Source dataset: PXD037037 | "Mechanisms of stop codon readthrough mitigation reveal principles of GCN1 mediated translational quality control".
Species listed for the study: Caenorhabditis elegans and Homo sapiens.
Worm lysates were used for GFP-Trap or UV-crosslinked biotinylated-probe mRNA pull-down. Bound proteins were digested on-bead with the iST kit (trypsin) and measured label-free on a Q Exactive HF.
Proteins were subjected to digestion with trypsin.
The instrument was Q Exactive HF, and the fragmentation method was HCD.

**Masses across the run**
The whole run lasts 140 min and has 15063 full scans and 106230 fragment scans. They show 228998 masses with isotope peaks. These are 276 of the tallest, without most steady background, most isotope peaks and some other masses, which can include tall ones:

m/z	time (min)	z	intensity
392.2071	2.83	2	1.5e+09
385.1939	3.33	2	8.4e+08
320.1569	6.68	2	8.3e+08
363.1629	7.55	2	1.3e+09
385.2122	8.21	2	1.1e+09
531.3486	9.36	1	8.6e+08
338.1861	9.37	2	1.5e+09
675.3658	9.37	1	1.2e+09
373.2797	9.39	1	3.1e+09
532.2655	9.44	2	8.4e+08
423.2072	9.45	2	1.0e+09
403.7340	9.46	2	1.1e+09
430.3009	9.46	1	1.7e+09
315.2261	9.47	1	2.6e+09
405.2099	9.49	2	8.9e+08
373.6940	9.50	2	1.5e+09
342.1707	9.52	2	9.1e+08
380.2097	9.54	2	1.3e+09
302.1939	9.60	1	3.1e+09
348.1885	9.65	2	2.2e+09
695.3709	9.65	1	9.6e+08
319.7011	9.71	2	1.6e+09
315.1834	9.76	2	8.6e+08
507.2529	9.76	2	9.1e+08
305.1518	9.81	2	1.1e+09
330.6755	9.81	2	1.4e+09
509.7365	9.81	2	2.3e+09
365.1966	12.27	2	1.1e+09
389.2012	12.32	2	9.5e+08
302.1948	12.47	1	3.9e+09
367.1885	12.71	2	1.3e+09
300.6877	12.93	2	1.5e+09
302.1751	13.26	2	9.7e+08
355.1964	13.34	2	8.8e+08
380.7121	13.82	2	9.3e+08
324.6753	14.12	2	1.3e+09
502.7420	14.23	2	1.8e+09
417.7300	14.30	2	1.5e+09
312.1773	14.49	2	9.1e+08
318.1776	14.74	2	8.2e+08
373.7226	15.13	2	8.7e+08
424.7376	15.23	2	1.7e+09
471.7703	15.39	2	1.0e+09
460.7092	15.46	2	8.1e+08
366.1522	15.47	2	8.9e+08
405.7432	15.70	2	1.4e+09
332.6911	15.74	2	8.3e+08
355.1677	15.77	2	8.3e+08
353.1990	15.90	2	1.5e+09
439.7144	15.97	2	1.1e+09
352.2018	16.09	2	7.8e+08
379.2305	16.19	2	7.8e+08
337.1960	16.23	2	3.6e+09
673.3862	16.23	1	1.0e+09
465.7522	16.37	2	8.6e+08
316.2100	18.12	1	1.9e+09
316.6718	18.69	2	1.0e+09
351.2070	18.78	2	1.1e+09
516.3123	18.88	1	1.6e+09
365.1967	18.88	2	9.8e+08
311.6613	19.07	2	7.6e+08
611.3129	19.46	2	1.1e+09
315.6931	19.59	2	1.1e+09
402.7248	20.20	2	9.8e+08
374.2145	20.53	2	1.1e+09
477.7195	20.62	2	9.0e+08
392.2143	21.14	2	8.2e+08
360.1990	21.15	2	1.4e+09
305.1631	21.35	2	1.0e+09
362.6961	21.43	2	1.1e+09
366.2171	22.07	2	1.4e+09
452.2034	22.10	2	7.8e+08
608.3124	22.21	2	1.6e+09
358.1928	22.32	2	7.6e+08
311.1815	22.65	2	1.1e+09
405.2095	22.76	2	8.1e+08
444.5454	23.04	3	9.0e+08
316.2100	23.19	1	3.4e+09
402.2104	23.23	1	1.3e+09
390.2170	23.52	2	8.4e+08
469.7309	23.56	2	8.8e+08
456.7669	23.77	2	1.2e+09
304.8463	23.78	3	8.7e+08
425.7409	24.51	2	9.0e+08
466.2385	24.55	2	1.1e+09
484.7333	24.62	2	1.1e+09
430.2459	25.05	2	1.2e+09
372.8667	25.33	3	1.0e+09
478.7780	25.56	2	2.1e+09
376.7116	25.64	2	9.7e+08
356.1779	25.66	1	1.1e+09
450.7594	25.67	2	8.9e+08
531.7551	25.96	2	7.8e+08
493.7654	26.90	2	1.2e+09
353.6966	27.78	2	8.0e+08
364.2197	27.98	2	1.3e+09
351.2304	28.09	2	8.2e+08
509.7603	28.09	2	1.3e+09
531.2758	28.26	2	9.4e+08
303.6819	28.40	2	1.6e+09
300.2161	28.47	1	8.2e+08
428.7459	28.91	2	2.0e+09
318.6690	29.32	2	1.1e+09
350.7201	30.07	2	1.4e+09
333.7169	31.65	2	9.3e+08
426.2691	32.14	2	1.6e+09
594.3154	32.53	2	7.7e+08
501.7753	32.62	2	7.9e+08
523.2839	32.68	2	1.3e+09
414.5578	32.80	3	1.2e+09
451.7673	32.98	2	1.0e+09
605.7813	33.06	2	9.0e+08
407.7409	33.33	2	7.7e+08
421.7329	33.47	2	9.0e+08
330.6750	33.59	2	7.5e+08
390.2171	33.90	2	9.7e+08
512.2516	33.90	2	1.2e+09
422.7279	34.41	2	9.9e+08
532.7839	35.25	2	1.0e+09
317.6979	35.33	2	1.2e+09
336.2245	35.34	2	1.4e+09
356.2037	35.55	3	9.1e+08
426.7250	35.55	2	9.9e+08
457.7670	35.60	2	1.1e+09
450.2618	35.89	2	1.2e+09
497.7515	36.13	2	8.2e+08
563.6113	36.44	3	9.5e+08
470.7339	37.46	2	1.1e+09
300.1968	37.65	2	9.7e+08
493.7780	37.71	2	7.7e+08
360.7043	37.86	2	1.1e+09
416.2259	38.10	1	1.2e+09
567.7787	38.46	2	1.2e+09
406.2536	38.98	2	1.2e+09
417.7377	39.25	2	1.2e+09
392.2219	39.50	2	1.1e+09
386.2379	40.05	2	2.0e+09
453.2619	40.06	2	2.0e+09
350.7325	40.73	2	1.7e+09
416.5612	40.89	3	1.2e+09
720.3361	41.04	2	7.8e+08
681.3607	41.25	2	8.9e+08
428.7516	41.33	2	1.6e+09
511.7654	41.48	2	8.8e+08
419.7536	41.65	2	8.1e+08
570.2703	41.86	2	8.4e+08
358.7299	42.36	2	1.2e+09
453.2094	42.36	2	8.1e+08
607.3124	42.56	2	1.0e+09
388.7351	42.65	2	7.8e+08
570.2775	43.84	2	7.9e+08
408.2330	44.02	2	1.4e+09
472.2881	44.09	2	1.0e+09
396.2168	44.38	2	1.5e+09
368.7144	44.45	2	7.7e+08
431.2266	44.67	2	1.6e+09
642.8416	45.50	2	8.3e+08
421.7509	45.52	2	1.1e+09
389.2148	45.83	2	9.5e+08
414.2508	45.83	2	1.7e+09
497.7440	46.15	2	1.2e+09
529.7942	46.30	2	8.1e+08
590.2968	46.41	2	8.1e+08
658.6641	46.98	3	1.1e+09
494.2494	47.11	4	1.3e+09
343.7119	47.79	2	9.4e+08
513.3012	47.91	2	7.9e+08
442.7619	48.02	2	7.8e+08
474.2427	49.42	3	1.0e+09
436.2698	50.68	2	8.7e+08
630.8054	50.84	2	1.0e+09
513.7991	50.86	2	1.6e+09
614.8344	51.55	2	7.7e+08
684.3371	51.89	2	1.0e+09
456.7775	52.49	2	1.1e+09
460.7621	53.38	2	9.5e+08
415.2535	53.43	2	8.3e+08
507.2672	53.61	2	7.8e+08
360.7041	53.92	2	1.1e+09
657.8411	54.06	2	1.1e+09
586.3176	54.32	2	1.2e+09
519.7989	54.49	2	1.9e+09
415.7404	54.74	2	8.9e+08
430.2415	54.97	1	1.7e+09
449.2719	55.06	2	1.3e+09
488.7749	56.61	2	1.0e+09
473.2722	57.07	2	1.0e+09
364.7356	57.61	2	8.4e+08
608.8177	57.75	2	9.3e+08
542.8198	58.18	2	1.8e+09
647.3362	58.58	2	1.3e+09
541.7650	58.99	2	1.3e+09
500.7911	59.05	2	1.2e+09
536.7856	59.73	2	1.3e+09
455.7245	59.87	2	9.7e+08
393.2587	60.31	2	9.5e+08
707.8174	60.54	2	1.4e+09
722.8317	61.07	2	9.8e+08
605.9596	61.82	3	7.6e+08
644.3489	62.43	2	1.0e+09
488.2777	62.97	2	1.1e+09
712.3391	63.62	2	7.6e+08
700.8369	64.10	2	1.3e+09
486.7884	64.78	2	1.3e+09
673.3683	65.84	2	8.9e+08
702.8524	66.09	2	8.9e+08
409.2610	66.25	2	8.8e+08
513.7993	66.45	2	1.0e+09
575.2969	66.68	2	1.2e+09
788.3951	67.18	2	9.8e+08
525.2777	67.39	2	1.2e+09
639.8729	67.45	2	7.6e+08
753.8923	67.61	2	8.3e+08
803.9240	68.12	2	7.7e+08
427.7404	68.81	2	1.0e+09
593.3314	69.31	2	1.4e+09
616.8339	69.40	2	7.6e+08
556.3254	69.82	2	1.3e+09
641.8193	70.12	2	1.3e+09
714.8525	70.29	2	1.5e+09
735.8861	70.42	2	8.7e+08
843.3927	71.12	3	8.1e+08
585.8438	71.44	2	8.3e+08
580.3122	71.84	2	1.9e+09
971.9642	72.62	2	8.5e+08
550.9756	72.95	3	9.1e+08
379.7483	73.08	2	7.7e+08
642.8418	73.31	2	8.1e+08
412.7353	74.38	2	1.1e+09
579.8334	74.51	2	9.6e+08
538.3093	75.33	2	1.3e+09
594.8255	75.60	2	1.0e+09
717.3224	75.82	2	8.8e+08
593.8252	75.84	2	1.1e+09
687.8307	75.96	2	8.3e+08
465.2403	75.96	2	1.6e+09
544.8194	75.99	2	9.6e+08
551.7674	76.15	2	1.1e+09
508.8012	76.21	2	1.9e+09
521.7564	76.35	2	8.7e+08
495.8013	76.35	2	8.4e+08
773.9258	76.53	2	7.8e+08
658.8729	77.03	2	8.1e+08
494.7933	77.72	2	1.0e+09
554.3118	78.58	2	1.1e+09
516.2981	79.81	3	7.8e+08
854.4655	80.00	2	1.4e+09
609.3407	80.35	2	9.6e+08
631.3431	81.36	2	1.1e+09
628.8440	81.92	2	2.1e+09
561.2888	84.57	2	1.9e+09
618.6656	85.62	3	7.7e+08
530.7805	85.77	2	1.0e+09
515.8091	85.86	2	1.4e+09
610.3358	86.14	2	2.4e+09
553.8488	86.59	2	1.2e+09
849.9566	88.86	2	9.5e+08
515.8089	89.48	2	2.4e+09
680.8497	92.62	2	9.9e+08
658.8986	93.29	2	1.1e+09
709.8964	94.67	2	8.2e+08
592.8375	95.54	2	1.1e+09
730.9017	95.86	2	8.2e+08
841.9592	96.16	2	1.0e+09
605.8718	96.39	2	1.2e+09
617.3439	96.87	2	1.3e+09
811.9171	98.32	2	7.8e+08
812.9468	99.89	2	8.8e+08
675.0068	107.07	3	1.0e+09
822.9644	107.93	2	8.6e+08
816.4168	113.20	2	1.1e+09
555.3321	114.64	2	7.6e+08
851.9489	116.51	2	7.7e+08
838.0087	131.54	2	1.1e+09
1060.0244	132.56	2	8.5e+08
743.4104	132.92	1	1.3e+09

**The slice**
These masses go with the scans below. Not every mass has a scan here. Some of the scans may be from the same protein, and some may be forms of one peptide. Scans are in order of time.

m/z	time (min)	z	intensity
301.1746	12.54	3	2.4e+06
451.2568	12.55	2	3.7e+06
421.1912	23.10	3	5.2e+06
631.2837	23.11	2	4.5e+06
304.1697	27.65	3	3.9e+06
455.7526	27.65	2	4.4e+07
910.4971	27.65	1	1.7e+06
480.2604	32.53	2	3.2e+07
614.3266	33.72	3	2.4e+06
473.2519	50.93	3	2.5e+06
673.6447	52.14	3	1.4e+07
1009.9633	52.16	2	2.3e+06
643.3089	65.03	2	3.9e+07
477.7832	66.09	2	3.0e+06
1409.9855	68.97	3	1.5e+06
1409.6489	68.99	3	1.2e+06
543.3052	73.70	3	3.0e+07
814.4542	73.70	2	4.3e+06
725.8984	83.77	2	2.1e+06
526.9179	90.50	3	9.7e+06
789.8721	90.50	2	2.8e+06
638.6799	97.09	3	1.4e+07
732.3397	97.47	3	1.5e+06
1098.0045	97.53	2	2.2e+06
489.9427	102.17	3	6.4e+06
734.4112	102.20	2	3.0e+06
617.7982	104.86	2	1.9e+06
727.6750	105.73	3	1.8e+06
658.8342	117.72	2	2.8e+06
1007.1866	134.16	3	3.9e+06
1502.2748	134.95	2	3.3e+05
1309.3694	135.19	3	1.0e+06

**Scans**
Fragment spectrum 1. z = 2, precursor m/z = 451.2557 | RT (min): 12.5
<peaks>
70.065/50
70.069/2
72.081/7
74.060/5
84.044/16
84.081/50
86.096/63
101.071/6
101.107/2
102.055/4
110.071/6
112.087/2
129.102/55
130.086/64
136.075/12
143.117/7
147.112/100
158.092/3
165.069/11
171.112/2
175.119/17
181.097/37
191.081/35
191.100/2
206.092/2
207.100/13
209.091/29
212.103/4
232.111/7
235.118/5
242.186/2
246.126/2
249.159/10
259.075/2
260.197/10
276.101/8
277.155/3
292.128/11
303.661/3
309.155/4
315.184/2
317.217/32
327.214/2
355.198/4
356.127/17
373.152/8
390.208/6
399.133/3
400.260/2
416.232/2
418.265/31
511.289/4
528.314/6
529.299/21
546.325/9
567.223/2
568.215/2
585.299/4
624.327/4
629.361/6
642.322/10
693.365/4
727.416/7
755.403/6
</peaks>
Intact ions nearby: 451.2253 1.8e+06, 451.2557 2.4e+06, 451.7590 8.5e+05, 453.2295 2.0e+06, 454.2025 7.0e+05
Annotated peaks:
* 147.11 = y1
* 260.20 = y2
* 317.22 = y3
* 171.11 = b2
* 327.21 = b3
* 585.30 = b5
* 642.32 = b6
* 755.40 = b7
* 129.10 = y1-18
* 130.09 = y1-17
* 242.19 = y2-18
* 143.12 = a2
* 84.04 = imm E-18
* 84.08 = imm K-17
* 86.10 = imm L/I
* 101.11 = imm K
* 102.06 = imm E
* 112.09 = imm R-17
Likeliest peptide: IGREEGLK
Certainty: 98%
Source protein: Kidney mitochondrial carrier protein 1 (SLC25A30, Q5SVS4, Homo sapiens)

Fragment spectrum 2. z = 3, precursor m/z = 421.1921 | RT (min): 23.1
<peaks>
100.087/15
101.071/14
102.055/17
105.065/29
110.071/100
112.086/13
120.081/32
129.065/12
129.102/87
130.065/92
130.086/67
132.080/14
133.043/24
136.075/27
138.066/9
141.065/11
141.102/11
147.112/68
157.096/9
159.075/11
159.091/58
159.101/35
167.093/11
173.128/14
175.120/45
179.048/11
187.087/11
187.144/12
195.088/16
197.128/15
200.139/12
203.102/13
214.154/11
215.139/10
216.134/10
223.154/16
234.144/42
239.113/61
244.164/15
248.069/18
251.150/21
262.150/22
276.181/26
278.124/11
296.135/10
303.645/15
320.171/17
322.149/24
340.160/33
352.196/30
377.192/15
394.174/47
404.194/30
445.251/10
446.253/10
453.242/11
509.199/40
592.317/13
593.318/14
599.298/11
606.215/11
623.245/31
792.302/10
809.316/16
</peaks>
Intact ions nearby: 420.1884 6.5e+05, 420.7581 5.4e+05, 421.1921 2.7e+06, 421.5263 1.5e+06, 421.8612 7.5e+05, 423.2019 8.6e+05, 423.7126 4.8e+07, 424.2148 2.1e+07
Annotated peaks:
* 147.11 = y1
* 234.14 = y2
* 394.17 = y3
* 509.20 = y4
* 623.25 = y5
* 809.32 = y6
* 203.10 = b2
* 340.16 = b3
* 453.24 = b4
* 377.19 = b6^2
* 129.10 = y1-18
* 130.09 = y1-17
* 216.13 = y2-18
* 606.22 = y5-17
* 792.30 = y6-17
* 322.15 = b3-18
* 352.20 = int(THL)
* 110.07 = imm H
* 133.04 = imm C(cam)
* 159.09 = imm W
Likeliest peptide: TTHLWNDC[+57.0215]SK
Certainty: 99%
Source protein: Mitochondrial ubiquitin ligase activator of NFKB 1 (MUL1, Q969V5, Homo sapiens)

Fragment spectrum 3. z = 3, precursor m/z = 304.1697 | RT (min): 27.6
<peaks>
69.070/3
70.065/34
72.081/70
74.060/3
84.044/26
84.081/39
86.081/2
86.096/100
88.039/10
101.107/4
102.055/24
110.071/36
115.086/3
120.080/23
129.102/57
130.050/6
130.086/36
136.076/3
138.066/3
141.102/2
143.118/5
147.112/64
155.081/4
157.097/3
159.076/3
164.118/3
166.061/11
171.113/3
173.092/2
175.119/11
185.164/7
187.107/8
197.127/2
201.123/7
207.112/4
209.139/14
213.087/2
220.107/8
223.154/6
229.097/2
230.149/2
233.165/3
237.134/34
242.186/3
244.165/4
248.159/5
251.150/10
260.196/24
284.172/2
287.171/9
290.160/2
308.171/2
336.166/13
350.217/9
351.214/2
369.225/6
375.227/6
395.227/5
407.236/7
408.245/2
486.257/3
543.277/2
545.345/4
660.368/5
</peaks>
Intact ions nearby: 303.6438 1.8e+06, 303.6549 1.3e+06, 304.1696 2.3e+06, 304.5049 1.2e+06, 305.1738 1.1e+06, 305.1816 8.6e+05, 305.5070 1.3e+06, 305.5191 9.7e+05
Annotated peaks:
* 147.11 = y1
* 74.06 = y1^2
* 260.20 = y2
* 375.23 = y3
* 237.13 = b2
* 350.22 = b3
* 407.24 = b4
* 129.10 = y1-18
* 130.09 = y1-17
* 242.19 = y2-18
* 486.26 = y4-18
* 543.28 = y5-18
* 209.14 = a2
* 143.12 = int(LG-28)
* 171.11 = int(LG)
* 223.15 = int(HL-28)
* 251.15 = int(HL)
* 308.17 = int(HLG)
* 72.08 = imm V
* 84.04 = imm E-18
* 84.08 = imm K-17
* 86.10 = imm L/I
* 88.04 = imm D
* 101.11 = imm K
* 102.06 = imm E
* 110.07 = imm H
Likeliest peptide: VHLGEDLK
Certainty: 99%
Source protein: Mitochondrial ubiquitin ligase activator of NFKB 1 (MUL1, Q969V5, Homo sapiens)

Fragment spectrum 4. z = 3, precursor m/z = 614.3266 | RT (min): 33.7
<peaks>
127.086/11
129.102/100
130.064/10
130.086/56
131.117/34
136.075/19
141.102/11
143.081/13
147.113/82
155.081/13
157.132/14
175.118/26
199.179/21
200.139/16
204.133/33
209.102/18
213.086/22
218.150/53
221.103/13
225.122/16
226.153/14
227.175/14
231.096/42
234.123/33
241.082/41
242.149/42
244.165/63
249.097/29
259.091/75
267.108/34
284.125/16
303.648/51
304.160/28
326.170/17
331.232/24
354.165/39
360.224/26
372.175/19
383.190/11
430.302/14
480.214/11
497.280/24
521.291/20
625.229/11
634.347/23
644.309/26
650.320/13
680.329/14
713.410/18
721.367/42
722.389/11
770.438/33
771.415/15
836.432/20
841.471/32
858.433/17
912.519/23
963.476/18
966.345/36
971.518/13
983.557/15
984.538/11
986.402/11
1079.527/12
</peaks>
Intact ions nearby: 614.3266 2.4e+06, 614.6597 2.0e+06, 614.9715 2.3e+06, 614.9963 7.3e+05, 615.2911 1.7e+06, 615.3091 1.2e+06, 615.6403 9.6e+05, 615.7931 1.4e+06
Annotated peaks:
* 147.11 = y1
* 218.15 = y2
* 331.23 = y3
* 430.30 = y4
* 713.41 = y7
* 770.44 = y8
* 841.47 = y9
* 912.52 = y10
* 983.56 = y11
* 242.15 = b2
* 650.32 = b6
* 721.37 = b7
* 858.43 = b8
* 129.10 = y1-18
* 130.09 = y1-17
* 200.14 = y2-18
* 225.12 = b2-17
* 284.13 = int(PGE)
* 383.19 = int(PGEV)
Likeliest peptide: LQAHEAAHAAAGPGEVLAK
Certainty: 99%
Source protein: Zinc finger protein 574 (ZNF574, Q6ZN55, Homo sapiens)

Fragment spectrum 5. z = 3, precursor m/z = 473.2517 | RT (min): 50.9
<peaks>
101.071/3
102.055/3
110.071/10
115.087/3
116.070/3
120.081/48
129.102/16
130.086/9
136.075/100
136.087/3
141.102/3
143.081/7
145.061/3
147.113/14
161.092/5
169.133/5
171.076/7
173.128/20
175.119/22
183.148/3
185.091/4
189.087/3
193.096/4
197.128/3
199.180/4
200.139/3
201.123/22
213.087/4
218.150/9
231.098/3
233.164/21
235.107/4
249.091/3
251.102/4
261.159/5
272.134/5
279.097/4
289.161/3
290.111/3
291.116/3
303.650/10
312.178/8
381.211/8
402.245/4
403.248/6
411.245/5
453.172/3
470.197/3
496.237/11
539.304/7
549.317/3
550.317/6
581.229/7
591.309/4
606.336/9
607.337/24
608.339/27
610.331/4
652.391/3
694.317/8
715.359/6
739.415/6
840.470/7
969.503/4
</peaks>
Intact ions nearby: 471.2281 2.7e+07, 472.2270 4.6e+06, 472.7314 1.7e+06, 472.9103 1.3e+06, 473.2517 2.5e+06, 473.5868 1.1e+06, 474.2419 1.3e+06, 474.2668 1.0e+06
Annotated peaks:
* 175.12 = y1
* 312.18 = y2
* 411.25 = y3
* 539.30 = y4
* 652.39 = y5
* 739.42 = y6
* 840.47 = y7
* 969.50 = y8
* 261.16 = b2
* 233.16 = a2
* 101.07 = imm Q
* 102.06 = imm E
* 110.07 = imm H
* 120.08 = imm F
Likeliest peptide: LFSTETSLQVHR
Certainty: 99%
Source protein: Zinc finger protein 574 (ZNF574, Q6ZN55, Homo sapiens)

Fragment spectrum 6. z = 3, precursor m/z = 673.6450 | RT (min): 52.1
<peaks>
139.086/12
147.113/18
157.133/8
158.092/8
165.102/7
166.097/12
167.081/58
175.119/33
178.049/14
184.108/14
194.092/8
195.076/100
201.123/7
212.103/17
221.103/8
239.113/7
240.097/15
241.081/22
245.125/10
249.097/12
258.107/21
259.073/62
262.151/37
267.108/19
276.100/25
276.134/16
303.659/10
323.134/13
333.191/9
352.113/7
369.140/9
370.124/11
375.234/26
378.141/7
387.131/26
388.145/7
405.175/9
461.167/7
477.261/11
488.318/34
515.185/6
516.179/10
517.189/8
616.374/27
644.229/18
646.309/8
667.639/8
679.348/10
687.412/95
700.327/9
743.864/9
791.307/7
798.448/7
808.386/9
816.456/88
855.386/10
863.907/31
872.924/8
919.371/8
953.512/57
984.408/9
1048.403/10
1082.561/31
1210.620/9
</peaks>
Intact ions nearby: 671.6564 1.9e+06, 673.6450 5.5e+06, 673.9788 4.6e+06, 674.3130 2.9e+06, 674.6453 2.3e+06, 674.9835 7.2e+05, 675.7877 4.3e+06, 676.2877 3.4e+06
Annotated peaks:
* 175.12 = y1
* 262.15 = y2
* 375.23 = y3
* 488.32 = y4
* 616.37 = y5
* 687.41 = y6
* 816.46 = y7
* 953.51 = y8
* 477.26 = y8^2
* 1082.56 = y9
* 1210.62 = y10
* 679.35 = y11^2
* 743.86 = y12^2
* 808.39 = y13^2
* 276.10 = b2
* 158.09 = y1-17
* 245.13 = y2-17
* 798.45 = y7-18
* 863.91 = y14-17^2
* 212.10 = b2-64
* 259.07 = b2-17
* 387.13 = b3-17
* 515.19 = b4-18
* 516.18 = b4-17
* 644.23 = b5-18
* 791.31 = b6-18
* 1048.40 = b8-18
* 667.64 = prec-18^3
* 201.12 = int(LS)
* 239.11 = int(EH-28)
* 240.10 = int(QE-18)
* 249.10 = int(EH-18)
* 258.11 = int(QE)
* 267.11 = int(EH)
* 276.13 = int(FQ)
* 405.18 = int(EFQ)
Likeliest peptide: QM[+15.9949]QEEFQEHEAQLLSR
Certainty: 99%
Source protein: Mitochondrial ubiquitin ligase activator of NFKB 1 (MUL1, Q969V5, Homo sapiens)

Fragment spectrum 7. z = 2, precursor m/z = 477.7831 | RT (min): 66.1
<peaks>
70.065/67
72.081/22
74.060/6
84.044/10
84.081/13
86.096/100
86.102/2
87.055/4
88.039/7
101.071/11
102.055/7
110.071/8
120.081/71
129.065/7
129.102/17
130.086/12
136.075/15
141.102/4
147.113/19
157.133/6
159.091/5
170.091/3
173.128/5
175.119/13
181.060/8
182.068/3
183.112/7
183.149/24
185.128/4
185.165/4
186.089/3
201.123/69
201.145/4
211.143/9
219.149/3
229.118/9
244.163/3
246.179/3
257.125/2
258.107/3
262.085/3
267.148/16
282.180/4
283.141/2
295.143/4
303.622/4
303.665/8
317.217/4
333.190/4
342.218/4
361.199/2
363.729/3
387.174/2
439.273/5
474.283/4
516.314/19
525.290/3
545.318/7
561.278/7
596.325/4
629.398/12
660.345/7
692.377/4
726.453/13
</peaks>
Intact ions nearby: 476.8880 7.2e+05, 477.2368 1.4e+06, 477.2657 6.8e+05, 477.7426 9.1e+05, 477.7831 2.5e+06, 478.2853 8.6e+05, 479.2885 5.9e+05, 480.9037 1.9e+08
Annotated peaks:
* 147.11 = y1
* 317.22 = y3
* 516.31 = y5
* 629.40 = y6
* 726.45 = y7
* 363.73 = y7^2
* 229.12 = b2
* 129.10 = y1-18
* 130.09 = y1-17
* 88.04 = a1
* 201.12 = a2
* 157.13 = int(LA-28)
* 183.15 = int(LP-28)
* 185.13 = int(LA)
* 211.14 = int(LP)
* 257.13 = int(AQG)
* 282.18 = int(PLA)
* 70.07 = imm P
* 84.04 = imm Q-17
* 84.08 = imm K-17
* 86.10 = imm L/I
* 101.07 = imm Q
Likeliest peptide: DLPLAQGIK
Certainty: 75%
Also possible: anything else (25%)
Source protein: Alpha-aminoadipic semialdehyde dehydrogenase (ALDH7A1, P49419, Homo sapiens), if the peptide is right

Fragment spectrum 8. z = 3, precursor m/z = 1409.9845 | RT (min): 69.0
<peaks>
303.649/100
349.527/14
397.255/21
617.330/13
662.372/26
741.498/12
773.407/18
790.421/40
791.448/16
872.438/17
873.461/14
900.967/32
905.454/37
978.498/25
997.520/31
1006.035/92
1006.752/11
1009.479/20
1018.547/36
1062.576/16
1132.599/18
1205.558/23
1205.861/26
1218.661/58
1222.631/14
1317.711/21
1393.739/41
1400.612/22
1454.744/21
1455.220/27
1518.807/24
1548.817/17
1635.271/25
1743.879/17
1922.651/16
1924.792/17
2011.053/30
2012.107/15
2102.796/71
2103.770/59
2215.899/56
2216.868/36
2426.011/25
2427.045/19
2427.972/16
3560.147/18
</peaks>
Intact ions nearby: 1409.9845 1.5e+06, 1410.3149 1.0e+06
Annotated peaks:
* 397.26 = y3
* 662.37 = y5
* 790.42 = y6
* 905.45 = y7
* 1018.55 = y8
* 1218.66 = y10
* 1317.71 = y11
* 1518.81 = y13
* 1743.88 = y15
* 900.97 = y16^2
* 2011.05 = y18
* 1006.04 = y18^2
* 1062.58 = y19^2
* 1454.74 = y26^2
* 2102.80 = b20
* 2215.90 = b21
* 2426.01 = b23
* 773.41 = y6-17
* 997.52 = y18-17^2
Likeliest peptide: GAAEEEQQDSGSEPRGDEDDIPLGPQSNVSLLDQHQHLK as its M+2 isotope
Certainty: 80%
Also possible: anything else (20%)
Source protein: Probable ATP-dependent RNA helicase DDX41 (DDX41, Q9UJV9, Homo sapiens), if the peptide is right

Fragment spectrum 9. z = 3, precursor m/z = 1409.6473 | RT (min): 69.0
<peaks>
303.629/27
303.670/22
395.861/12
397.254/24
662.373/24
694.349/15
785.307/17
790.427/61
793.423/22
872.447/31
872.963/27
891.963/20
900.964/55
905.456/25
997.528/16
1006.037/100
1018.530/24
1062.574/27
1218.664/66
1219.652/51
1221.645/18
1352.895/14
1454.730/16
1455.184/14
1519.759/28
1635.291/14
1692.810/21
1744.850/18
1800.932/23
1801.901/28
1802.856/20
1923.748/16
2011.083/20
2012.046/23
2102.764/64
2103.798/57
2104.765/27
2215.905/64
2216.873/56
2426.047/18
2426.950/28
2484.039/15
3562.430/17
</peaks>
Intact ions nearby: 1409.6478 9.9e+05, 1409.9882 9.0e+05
Annotated peaks: no assignments
Likeliest peptide: no reliable match

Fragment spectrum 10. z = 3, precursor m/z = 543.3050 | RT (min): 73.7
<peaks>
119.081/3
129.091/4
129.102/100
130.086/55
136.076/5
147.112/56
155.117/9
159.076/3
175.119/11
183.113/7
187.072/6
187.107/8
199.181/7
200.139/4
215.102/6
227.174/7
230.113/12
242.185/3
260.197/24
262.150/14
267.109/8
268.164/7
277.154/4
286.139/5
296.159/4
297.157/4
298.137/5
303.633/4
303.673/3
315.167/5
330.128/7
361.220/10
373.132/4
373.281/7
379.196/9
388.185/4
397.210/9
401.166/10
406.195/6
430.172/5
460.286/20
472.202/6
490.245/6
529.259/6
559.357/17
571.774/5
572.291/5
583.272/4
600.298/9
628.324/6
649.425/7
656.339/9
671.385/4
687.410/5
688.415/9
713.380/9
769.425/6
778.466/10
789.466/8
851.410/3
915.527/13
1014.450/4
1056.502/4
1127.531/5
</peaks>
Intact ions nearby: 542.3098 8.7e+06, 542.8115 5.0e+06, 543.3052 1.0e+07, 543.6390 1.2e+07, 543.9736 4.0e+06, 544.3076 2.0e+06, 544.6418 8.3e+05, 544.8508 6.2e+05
Annotated peaks:
* 147.11 = y1
* 260.20 = y2
* 373.28 = y3
* 649.43 = y5
* 778.47 = y6
* 915.53 = y7
* 200.14 = b2
* 315.17 = b3
* 529.26 = b5
* 600.30 = b6
* 713.38 = b7
* 490.25 = b9^2
* 571.77 = b10^2
* 628.32 = b11^2
* 129.10 = y1-18
* 130.09 = y1-17
* 242.19 = y2-18
* 183.11 = b2-17
* 297.16 = b3-18
* 298.14 = b3-17
* 397.21 = b4-17
* 583.27 = b6-17
* 286.14 = int(ADV)
* 330.13 = int(DVD)
* 388.19 = int(EYL-18)
* 401.17 = int(ADVD)
* 406.20 = int(EYL)
* 430.17 = int(HEY)
* 136.08 = imm Y
Likeliest peptide: KADVDAIHEYLLLK
Certainty: 99%
Source protein: Probable ATP-dependent RNA helicase DDX41 (DDX41, Q9UJV9, Homo sapiens)

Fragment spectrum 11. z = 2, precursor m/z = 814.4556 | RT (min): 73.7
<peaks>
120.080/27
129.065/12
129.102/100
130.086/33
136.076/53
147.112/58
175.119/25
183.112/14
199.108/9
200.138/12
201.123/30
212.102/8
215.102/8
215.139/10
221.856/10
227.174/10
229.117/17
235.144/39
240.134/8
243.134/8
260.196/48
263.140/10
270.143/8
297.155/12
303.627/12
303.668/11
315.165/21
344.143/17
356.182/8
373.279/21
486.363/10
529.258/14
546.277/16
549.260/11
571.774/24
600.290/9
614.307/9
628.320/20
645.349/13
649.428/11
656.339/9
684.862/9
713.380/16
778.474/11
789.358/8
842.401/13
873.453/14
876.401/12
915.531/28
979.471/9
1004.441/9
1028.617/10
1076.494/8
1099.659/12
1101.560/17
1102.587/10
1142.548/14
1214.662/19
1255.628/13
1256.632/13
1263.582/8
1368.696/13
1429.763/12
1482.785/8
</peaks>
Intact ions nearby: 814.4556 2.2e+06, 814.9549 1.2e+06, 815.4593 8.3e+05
The same neutral mass as scan 10, at another charge and at about the same time. Recurring here: that scan's b10^2, b11^2, y1, y2, y3, y5, y6 and y7.
Annotated peaks:
* 147.11 = y1
* 260.20 = y2
* 373.28 = y3
* 486.36 = y4
* 649.43 = y5
* 778.47 = y6
* 915.53 = y7
* 1028.62 = y8
* 1099.66 = y9
* 1214.66 = y10
* 200.14 = b2
* 315.17 = b3
* 529.26 = b5
* 600.29 = b6
* 713.38 = b7
* 979.47 = b9
* 1142.55 = b10
* 571.77 = b10^2
* 1255.63 = b11
* 628.32 = b11^2
* 1368.70 = b12
* 684.86 = b12^2
* 129.10 = y1-18
* 130.09 = y1-17
* 1482.79 = y13-17
* 183.11 = b2-17
* 297.16 = b3-18
* 215.10 = int(DV)
* 227.17 = int(LL)
* 136.08 = imm Y
* 1256.63 = b11 M+1
Likeliest peptide: KADVDAIHEYLLLK
Certainty: 99%
Source protein: Probable ATP-dependent RNA helicase DDX41 (DDX41, Q9UJV9, Homo sapiens)

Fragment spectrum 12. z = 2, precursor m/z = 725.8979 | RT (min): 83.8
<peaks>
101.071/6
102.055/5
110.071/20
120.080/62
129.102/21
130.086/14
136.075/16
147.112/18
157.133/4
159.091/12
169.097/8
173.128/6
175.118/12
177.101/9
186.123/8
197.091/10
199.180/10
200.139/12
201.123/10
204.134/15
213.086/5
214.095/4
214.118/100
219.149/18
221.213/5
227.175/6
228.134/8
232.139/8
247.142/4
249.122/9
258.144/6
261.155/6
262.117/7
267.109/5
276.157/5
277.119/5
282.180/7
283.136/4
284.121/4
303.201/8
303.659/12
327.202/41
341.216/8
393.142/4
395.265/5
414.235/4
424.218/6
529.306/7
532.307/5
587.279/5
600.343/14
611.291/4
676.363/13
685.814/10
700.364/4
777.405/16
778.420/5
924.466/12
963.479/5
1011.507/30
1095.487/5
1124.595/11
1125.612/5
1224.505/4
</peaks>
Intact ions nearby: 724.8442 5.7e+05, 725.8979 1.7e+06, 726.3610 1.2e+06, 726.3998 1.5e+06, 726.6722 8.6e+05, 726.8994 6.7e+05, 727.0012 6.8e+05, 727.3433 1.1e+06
Annotated peaks:
* 147.11 = y1
* 204.13 = y2
* 303.20 = y3
* 532.31 = y5
* 676.36 = y7
* 777.41 = y8
* 924.47 = y9
* 1011.51 = y10
* 1124.60 = y11
* 214.12 = b2
* 327.20 = b3
* 129.10 = y1-18
* 130.09 = y1-17
* 414.24 = y4-17
* 197.09 = b2-17
* 186.12 = a2
* 173.13 = int(LS-28)
* 199.18 = int(LL-28)
* 200.14 = int(NL-28)
* 201.12 = int(LS)
* 227.18 = int(LL)
* 228.13 = int(NL)
* 249.12 = int(FT)
* 341.22 = int(NLL)
* 101.07 = imm Q
* 120.08 = imm F
Likeliest peptide: VNLLSFTGSTQVGK
Certainty: 99%
Source protein: Alpha-aminoadipic semialdehyde dehydrogenase (ALDH7A1, P49419, Homo sapiens)

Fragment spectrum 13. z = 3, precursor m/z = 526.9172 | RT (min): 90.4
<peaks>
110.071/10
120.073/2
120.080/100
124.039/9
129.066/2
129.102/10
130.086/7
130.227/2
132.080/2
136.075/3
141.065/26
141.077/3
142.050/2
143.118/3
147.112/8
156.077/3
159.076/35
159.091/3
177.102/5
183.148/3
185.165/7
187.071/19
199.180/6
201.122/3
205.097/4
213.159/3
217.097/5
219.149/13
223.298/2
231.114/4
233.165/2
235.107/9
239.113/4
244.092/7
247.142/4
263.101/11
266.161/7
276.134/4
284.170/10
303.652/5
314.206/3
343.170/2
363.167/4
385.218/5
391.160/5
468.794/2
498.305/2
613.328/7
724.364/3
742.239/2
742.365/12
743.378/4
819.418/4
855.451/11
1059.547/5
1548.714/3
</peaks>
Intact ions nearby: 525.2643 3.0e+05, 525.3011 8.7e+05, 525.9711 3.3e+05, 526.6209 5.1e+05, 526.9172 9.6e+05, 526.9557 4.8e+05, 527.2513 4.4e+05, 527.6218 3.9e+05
Annotated peaks:
* 147.11 = y1
* 284.17 = y2
* 385.22 = y3
* 498.31 = y4
* 613.33 = y5
* 742.37 = y6
* 855.45 = y7
* 1059.55 = y9
* 187.07 = b2
* 129.10 = y1-18
* 130.09 = y1-17
* 266.16 = y2-18
* 724.36 = y6-18
* 159.08 = a2
* 129.07 = int(AG)
* 177.10 = int(GF-28)
* 205.10 = int(GF)
* 235.11 = int(FD-28)
* 239.11 = int(TH)
* 244.09 = int(DAG)
* 263.10 = int(FD)
* 276.13 = int(AGF)
* 391.16 = int(FDAG)
* 110.07 = imm H
* 120.08 = imm F
Likeliest peptide: GEFDAGFIEDLTHK
Certainty: 99%
Source protein: Centrosomal protein CCDC61 (CCDC61, Q9Y6R9, Homo sapiens)

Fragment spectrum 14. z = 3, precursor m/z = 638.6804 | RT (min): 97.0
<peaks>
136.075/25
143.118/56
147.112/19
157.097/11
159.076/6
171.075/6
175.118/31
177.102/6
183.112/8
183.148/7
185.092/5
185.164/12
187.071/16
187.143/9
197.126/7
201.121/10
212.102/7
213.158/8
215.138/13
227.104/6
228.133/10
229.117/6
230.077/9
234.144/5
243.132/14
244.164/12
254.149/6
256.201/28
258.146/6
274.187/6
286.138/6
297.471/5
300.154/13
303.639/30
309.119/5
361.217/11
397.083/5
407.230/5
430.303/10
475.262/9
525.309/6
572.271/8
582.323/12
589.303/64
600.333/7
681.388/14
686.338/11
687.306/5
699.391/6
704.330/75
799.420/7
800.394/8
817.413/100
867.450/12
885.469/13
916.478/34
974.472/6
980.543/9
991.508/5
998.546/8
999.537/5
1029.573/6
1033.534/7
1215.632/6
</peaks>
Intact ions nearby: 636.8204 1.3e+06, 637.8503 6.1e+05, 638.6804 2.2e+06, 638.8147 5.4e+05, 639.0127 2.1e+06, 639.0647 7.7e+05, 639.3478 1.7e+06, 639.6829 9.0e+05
Annotated peaks:
* 175.12 = y1
* 274.19 = y2
* 361.22 = y3
* 475.26 = y4
* 589.30 = y5
* 704.33 = y6
* 817.41 = y7
* 916.48 = y8
* 1029.57 = y9
* 1215.63 = y11
* 157.10 = b2
* 228.13 = b3
* 600.33 = b7
* 699.39 = b8
* 885.47 = b10
* 998.55 = b11
* 572.27 = y5-17
* 687.31 = y6-17
* 800.39 = y7-17
* 525.31 = b6-18
* 582.32 = b7-18
* 681.39 = b8-18
* 867.45 = b10-18
* 980.54 = b11-18
* 159.08 = int(TG)
* 185.16 = int(LV-28)
* 187.07 = int(GE)
* 187.14 = int(TL-28)
* 197.13 = int(TL-18)
* 201.12 = int(LD-28)
* 213.16 = int(LV)
* 215.14 = int(TL)
* 229.12 = int(LD)
* 230.08 = int(DN)
* 243.13 = int(EL)
* 258.15 = int(TGV)
* 286.14 = int(VGE)
* 300.15 = int(GEL)
Likeliest peptide: VGATLTGVGELVLDNNSVR
Certainty: 99%
Source protein: Mitochondrial ubiquitin ligase activator of NFKB 1 (MUL1, Q969V5, Homo sapiens)

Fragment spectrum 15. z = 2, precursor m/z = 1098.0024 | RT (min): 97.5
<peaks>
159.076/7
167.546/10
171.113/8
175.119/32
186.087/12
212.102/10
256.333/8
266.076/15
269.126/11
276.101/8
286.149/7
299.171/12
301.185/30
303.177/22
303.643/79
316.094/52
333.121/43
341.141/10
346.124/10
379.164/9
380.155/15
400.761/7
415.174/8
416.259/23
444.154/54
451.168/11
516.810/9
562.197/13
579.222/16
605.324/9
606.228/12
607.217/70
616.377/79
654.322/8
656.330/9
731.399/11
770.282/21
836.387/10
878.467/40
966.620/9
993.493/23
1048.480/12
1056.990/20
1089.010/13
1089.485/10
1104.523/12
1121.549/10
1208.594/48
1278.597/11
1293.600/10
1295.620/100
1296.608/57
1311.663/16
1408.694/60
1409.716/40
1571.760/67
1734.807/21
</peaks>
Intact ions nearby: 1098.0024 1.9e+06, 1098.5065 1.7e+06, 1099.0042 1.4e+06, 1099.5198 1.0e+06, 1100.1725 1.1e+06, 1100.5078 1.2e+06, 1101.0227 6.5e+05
Annotated peaks:
* 175.12 = y1
* 303.18 = y2
* 416.26 = y3
* 616.38 = y5
* 731.40 = y6
* 878.47 = y7
* 993.49 = y8
* 1121.55 = y9
* 1208.59 = y10
* 1295.62 = y11
* 1408.69 = y12
* 1571.76 = y13
* 1734.81 = y14
* 186.09 = b2
* 333.12 = b3
* 286.15 = y2-17
* 1104.52 = y9-17
* 1278.60 = y11-17
* 316.09 = b3-17
* 444.15 = b4-17
* 606.23 = b5-18
* 607.22 = b5-17
* 770.28 = b6-17
* 836.39 = b7-64
* 1089.01 = prec-18^2
* 1089.49 = prec-17^2
* 276.10 = int(M[+15.9949]Q)
Likeliest peptide: QGM[+15.9949]QYYLSSQDFDSLLQR
Certainty: 99%
Source protein: Mitochondrial ubiquitin ligase activator of NFKB 1 (MUL1, Q969V5, Homo sapiens)

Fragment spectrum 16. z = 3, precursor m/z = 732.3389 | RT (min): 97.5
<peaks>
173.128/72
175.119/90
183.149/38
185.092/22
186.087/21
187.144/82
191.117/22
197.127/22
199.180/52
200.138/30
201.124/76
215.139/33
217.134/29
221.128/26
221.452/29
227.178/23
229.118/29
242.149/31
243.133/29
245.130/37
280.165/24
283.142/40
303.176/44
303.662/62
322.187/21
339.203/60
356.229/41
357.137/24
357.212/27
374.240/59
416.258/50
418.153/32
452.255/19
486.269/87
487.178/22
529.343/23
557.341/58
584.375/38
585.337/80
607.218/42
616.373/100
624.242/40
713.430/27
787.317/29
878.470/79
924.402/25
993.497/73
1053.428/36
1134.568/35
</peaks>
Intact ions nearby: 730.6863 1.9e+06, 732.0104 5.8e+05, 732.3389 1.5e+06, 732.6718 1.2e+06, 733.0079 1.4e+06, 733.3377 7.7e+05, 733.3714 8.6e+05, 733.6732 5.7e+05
The same neutral mass as scan 15, in a different charge state and at about the same time. The peaks in common include that scan's b2, y1, y2, y3, y5, y7 and y8.
Annotated peaks:
* 175.12 = y1
* 303.18 = y2
* 416.26 = y3
* 529.34 = y4
* 616.37 = y5
* 878.47 = y7
* 993.50 = y8
* 186.09 = b2
* 624.24 = b5
* 607.22 = b5-17
* 418.15 = int(SSQD)
Likeliest peptide: QGM[+15.9949]QYYLSSQDFDSLLQR
Certainty: 99%
Source protein: Mitochondrial ubiquitin ligase activator of NFKB 1 (MUL1, Q969V5, Homo sapiens)

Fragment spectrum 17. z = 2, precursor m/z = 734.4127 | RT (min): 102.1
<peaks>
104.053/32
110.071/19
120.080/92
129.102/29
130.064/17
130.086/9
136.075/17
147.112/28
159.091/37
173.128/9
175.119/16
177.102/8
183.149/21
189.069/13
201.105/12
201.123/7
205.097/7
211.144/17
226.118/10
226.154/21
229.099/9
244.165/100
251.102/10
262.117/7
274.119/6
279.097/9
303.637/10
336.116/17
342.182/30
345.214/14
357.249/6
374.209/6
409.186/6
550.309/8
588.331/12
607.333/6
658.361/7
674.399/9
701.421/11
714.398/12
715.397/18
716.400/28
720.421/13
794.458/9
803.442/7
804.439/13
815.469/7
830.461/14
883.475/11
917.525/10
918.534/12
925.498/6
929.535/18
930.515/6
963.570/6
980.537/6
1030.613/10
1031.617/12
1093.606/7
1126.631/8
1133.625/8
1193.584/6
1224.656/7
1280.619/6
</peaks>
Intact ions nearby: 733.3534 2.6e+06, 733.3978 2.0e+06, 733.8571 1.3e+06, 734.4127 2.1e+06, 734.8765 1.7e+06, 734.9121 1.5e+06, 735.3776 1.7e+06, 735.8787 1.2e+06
Annotated peaks:
* 147.11 = y1
* 244.17 = y2
* 357.25 = y3
* 963.57 = y8
* 1126.63 = y9
* 229.10 = b2
* 342.18 = b3
* 925.50 = b8
* 1224.66 = b10
* 129.10 = y1-18
* 130.09 = y1-17
* 226.15 = y2-18
* 201.11 = a2
* 374.21 = int(PLY)
* 550.31 = int(LHLW)
* 104.05 = imm M
* 110.07 = imm H
* 136.08 = imm Y
* 159.09 = imm W
Likeliest peptide: MPLYGLHLWLPK
Certainty: 99%
Source protein: NADH-ubiquinone oxidoreductase chain 4 (MT-ND4, P03905, Homo sapiens)

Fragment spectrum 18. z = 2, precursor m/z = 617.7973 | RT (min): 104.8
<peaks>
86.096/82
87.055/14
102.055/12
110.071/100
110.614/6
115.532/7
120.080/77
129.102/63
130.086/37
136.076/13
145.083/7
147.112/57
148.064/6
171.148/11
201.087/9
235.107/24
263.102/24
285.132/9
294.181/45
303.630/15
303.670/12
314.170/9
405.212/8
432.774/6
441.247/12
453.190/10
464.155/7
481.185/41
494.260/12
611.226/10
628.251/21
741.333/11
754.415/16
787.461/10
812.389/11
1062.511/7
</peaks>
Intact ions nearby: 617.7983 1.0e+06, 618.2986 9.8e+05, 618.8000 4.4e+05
Annotated peaks:
* 147.11 = y1
* 294.18 = y2
* 494.26 = y4
* 754.42 = y6
* 481.19 = b4
* 628.25 = b5
* 741.33 = b6
* 129.10 = y1-18
* 130.09 = y1-17
* 405.21 = y3-18
* 464.16 = b4-17
* 611.23 = b5-17
* 453.19 = a4
* 201.09 = int(AE)
* 285.13 = int(HF)
* 314.17 = int(IAE)
* 86.10 = imm L/I
* 102.06 = imm E
* 110.07 = imm H
* 120.08 = imm F
Likeliest peptide: M[+15.9949]VN[-17.0265]HFIAEFK
Certainty: 70%
Also possible: anything else (30%)
Source protein: Heat shock cognate 71 kDa protein (HSPA8, P11142, Homo sapiens), if the peptide is right

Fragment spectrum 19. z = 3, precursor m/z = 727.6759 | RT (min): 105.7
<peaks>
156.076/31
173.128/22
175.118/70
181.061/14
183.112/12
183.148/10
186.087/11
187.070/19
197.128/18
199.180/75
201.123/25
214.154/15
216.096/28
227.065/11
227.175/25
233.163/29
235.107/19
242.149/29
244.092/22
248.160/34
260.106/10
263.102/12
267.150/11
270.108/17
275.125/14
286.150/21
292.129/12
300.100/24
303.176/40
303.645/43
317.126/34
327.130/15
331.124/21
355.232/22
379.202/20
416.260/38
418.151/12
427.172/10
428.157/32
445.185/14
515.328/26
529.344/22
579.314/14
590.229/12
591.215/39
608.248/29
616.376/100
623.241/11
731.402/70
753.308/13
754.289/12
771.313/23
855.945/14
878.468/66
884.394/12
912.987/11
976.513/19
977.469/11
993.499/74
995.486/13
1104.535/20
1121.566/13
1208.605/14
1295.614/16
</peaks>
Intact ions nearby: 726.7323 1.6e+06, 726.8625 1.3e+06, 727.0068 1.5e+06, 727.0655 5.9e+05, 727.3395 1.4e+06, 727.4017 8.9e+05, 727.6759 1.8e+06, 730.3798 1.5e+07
Annotated peaks:
* 175.12 = y1
* 303.18 = y2
* 416.26 = y3
* 529.34 = y4
* 616.38 = y5
* 731.40 = y6
* 878.47 = y7
* 993.50 = y8
* 1121.57 = y9
* 1295.61 = y11
* 186.09 = b2
* 317.13 = b3
* 445.19 = b4
* 608.25 = b5
* 771.31 = b6
* 884.39 = b7
* 286.15 = y2-17
* 1104.54 = y9-17
* 300.10 = b3-17
* 427.17 = b4-18
* 428.16 = b4-17
* 591.22 = b5-17
* 753.31 = b6-18
* 754.29 = b6-17
* 173.13 = int(LS-28)
* 183.11 = int(LS-18)
* 199.18 = int(LL-28)
* 201.12 = int(LS)
* 214.15 = int(LQ-28)
* 216.10 = int(SQ)
* 227.18 = int(LL)
* 235.11 = int(DF-28)
* 242.15 = int(LQ)
* 244.09 = int(QD)
* 260.11 = int(MQ)
* 263.10 = int(DF)
* 292.13 = int(QY)
* 327.13 = int(YY)
* 331.12 = int(SQD)
* 355.23 = int(LLQ)
Likeliest peptide: QGMQYYLSSQDFDSLLQR as its M+2 isotope
Certainty: 99%
Source protein: Mitochondrial ubiquitin ligase activator of NFKB 1 (MUL1, Q969V5, Homo sapiens)

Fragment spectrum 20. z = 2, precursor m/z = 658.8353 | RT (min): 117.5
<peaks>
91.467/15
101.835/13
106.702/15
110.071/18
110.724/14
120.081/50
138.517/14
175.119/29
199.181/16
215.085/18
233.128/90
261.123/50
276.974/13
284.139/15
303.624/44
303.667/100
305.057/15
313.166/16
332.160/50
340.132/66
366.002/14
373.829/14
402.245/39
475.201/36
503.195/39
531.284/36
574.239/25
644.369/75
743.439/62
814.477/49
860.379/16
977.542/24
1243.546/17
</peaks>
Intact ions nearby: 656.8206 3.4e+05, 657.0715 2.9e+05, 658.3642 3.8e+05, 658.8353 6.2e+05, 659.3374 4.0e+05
Annotated peaks:
* 175.12 = y1
* 402.25 = y4
* 531.28 = y5
* 644.37 = y6
* 743.44 = y7
* 814.48 = y8
* 977.54 = y9
* 340.13 = b3
* 503.20 = b4
* 215.09 = a2
* 475.20 = a4
* 233.13 = int(PY-28)
* 261.12 = int(PY)
* 332.16 = int(PYA)
Likeliest peptide: C[+39.9949]VPYAVIEGAVR
Certainty: 70%
Also possible: anything else (30%)
Source protein: Mitochondrial ubiquitin ligase activator of NFKB 1 (MUL1, Q969V5, Homo sapiens), if the peptide is right

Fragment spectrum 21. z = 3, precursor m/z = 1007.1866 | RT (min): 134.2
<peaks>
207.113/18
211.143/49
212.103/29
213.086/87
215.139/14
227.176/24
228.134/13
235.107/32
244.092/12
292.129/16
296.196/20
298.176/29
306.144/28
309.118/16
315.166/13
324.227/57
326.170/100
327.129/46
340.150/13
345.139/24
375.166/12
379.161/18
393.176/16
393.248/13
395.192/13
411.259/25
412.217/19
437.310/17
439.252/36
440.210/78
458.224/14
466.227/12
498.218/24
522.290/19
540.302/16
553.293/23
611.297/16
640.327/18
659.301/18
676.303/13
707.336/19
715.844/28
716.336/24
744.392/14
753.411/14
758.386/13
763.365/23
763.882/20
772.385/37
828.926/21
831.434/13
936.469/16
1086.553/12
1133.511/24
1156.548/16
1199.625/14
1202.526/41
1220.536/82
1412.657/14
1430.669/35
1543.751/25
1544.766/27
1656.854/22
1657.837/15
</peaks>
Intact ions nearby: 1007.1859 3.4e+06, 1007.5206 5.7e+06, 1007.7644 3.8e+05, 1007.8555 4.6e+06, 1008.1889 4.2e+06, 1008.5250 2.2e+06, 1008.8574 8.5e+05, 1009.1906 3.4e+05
Annotated peaks:
* 340.15 = y3
* 498.22 = y5
* 611.30 = y6
* 936.47 = y9
* 244.09 = b2
* 345.14 = b3
* 458.22 = b4
* 1133.51 = b9
* 1220.54 = b10
* 659.30 = b11^2
* 1430.67 = b12
* 715.84 = b12^2
* 1543.75 = b13
* 772.39 = b13^2
* 1656.85 = b14
* 828.93 = b14^2
* 379.16 = y4-18
* 327.13 = b3-18
* 440.21 = b4-18
* 1156.55 = b10-64
* 1202.53 = b10-18
* 1412.66 = b12-18
* 707.34 = b12-17^2
* 292.13 = int(GFS)
* 298.18 = int(LSP)
* 306.14 = int(TGF)
* 315.17 = int(SLN)
* 324.23 = int(PIL)
* 326.17 = int(PDI)
* 393.18 = int(TGFS)
* 411.26 = int(LSPI)
* 412.22 = int(SLNP)
* 437.31 = int(PILL)
* 439.25 = int(PDII)
* 540.30 = int(PDIIT)
* 1544.77 = b13 M+1
Likeliest peptide: ENTLMFM[+15.9949]HLSPILLLSLNPDIITGFSS
Certainty: 75%
Also possible: ENTLM[+15.9949]FMHLSPILLLSLNPDIITGFSS (20%)
Source protein: NADH-ubiquinone oxidoreductase chain 4 (MT-ND4, P03905, Homo sapiens)

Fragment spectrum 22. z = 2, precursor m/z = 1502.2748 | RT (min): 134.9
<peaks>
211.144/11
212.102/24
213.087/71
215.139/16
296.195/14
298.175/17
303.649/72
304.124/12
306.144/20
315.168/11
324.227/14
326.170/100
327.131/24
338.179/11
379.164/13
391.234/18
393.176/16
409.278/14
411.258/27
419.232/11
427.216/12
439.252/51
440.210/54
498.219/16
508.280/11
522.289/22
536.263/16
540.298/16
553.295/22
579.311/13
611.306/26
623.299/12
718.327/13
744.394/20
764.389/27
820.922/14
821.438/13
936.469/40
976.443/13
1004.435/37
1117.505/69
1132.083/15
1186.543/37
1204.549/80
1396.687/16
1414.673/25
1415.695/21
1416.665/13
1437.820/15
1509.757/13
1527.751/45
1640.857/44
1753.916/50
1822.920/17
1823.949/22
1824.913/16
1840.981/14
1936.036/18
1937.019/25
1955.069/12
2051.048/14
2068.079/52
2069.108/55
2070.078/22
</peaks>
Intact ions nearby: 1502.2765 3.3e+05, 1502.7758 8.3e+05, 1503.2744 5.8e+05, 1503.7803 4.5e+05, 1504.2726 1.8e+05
Annotated peaks:
* 498.22 = y5
* 611.31 = y6
* 936.47 = y9
* 1004.44 = b8
* 1117.51 = b9
* 1204.55 = b10
* 1414.67 = b12
* 1527.75 = b13
* 764.39 = b13^2
* 1640.86 = b14
* 820.92 = b14^2
* 1753.92 = b15
* 1840.98 = b16
* 2068.08 = b18
* 379.16 = y4-18
* 327.13 = b3-18
* 440.21 = b4-18
* 718.33 = b6-18
* 1186.54 = b10-18
* 1396.69 = b12-18
* 1509.76 = b13-18
* 1823.95 = b16-17
* 1936.04 = b17-18
* 1937.02 = b17-17
* 2051.05 = b18-17
* 1132.08 = b20-17^2
* 976.44 = a8
* 211.14 = int(PI)
* 212.10 = int(NP)
* 213.09 = int(PD)
* 215.14 = int(TL)
* 298.18 = int(LSP)
* 306.14 = int(TGF)
* 315.17 = int(SLN)
* 324.23 = int(PIL)
* 326.17 = int(PDI)
* 338.18 = int(HLS)
* 393.18 = int(TGFS)
* 411.26 = int(LSPI)
* 439.25 = int(PDII)
Likeliest peptide: ENTLMFMHLSPILLLSLNPDIITGFSS
Certainty: 90%
Source protein: NADH-ubiquinone oxidoreductase chain 4 (MT-ND4, P03905, Homo sapiens)

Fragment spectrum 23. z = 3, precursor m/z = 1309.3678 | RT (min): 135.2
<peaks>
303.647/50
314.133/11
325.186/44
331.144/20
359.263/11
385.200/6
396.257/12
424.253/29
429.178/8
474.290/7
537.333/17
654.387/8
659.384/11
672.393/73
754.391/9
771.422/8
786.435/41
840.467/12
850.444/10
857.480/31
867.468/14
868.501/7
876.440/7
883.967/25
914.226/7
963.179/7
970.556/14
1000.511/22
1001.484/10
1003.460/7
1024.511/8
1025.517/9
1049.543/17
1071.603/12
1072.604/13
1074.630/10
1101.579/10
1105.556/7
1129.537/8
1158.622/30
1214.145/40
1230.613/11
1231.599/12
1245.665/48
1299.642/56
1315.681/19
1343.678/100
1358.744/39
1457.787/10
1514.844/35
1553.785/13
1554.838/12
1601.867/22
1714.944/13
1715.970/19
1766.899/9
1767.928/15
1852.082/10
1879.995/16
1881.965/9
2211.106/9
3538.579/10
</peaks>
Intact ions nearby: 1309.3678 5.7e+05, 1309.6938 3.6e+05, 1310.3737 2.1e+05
Annotated peaks:
* 359.26 = y3
* 474.29 = y4
* 672.39 = y6
* 786.44 = y7
* 857.48 = y8
* 970.56 = y9
* 1071.60 = y10
* 1158.62 = y11
* 1245.67 = y12
* 1358.74 = y13
* 1514.84 = y15
* 1601.87 = y16
* 1714.94 = y17
* 659.38 = b5
* 1000.51 = b8
* 1129.54 = b9
* 1230.61 = b10
* 1343.68 = b11
* 1766.90 = b15
* 883.97 = b15^2
* 1880.00 = b16
* 654.39 = y6-18
* 867.47 = b7-18
* 1315.68 = a11
* 314.13 = int(PTD)
* 325.19 = int(PIN)
* 331.14 = int(IC[+57.0215]G)
* 424.25 = int(PINV)
* 537.33 = int(PINVI)
* 1072.60 = y10 M+1
Likeliest peptide: LFIERPEDETLPINVIC[+57.0215]GILSGVISSTIANPTDVLK as its M+2 isotope
Certainty: 95%
Source protein: Kidney mitochondrial carrier protein 1 (SLC25A30, Q5SVS4, Homo sapiens)

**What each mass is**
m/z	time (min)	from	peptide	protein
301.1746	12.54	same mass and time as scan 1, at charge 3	IGREEGLK	SLC25A30
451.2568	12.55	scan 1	IGREEGLK	SLC25A30
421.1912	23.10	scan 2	TTHLWNDC[+57.0215]SK	MUL1
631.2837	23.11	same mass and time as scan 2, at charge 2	TTHLWNDC[+57.0215]SK	MUL1
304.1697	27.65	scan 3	VHLGEDLK	MUL1
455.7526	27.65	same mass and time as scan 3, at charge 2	VHLGEDLK	MUL1
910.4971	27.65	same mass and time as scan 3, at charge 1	VHLGEDLK	MUL1
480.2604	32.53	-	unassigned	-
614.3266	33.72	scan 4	LQAHEAAHAAAGPGEVLAK	ZNF574
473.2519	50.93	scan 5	LFSTETSLQVHR	ZNF574
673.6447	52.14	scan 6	QM[+15.9949]QEEFQEHEAQLLSR	MUL1
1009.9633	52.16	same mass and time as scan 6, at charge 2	QM[+15.9949]QEEFQEHEAQLLSR	MUL1
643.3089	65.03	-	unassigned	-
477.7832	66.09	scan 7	DLPLAQGIK (uncertain)	ALDH7A1, if the peptide is right
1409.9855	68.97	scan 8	GAAEEEQQDSGSEPRGDEDDIPLGPQSNVSLLDQHQHLK as its M+2 isotope (uncertain)	DDX41, if the peptide is right
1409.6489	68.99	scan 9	unassigned	-
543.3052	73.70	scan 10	KADVDAIHEYLLLK	DDX41
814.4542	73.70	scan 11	KADVDAIHEYLLLK	DDX41
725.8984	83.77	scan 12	VNLLSFTGSTQVGK	ALDH7A1
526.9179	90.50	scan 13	GEFDAGFIEDLTHK	CCDC61
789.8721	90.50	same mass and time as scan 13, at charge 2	GEFDAGFIEDLTHK	CCDC61
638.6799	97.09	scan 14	VGATLTGVGELVLDNNSVR	MUL1
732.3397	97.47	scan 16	QGM[+15.9949]QYYLSSQDFDSLLQR	MUL1
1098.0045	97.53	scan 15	QGM[+15.9949]QYYLSSQDFDSLLQR	MUL1
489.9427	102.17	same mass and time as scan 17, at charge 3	MPLYGLHLWLPK	MT-ND4
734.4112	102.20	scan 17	MPLYGLHLWLPK	MT-ND4
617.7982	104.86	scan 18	M[+15.9949]VN[-17.0265]HFIAEFK (uncertain)	HSPA8, if the peptide is right
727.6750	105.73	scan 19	QGMQYYLSSQDFDSLLQR as its M+2 isotope	MUL1
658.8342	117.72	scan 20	C[+39.9949]VPYAVIEGAVR (uncertain)	MUL1, if the peptide is right
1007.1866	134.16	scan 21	ENTLMFM[+15.9949]HLSPILLLSLNPDIITGFSS (site uncertain)	MT-ND4
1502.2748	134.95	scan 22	ENTLMFMHLSPILLLSLNPDIITGFSS	MT-ND4
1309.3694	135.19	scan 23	LFIERPEDETLPINVIC[+57.0215]GILSGVISSTIANPTDVLK as its M+2 isotope	SLC25A30

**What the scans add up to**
- Scans 1 and 23: 2 peptides of Kidney mitochondrial carrier protein 1 (SLC25A30, Q5SVS4, Homo sapiens). These scans cover residues 59-66 and 96-131 of its 291 residues.
- Scans 2, 3, 6, 14, 15, 16 and 19: 5 peptides of Mitochondrial ubiquitin ligase activator of NFKB 1 (MUL1, Q969V5, Homo sapiens). These scans cover residues 45-52, 106-115, 191-209, 215-232 and 274-289 of its 352 residues. Scan 20 may belong here too.
- Scans 4 and 5: 2 peptides of Zinc finger protein 574 (ZNF574, Q6ZN55, Homo sapiens). These scans cover residues 682-700 and 746-757 of its 896 residues.
- Scans 17, 21 and 22: 2 peptides of NADH-ubiquinone oxidoreductase chain 4 (MT-ND4, P03905, Homo sapiens). These scans cover residues 207-218 and 433-459 of its 459 residues.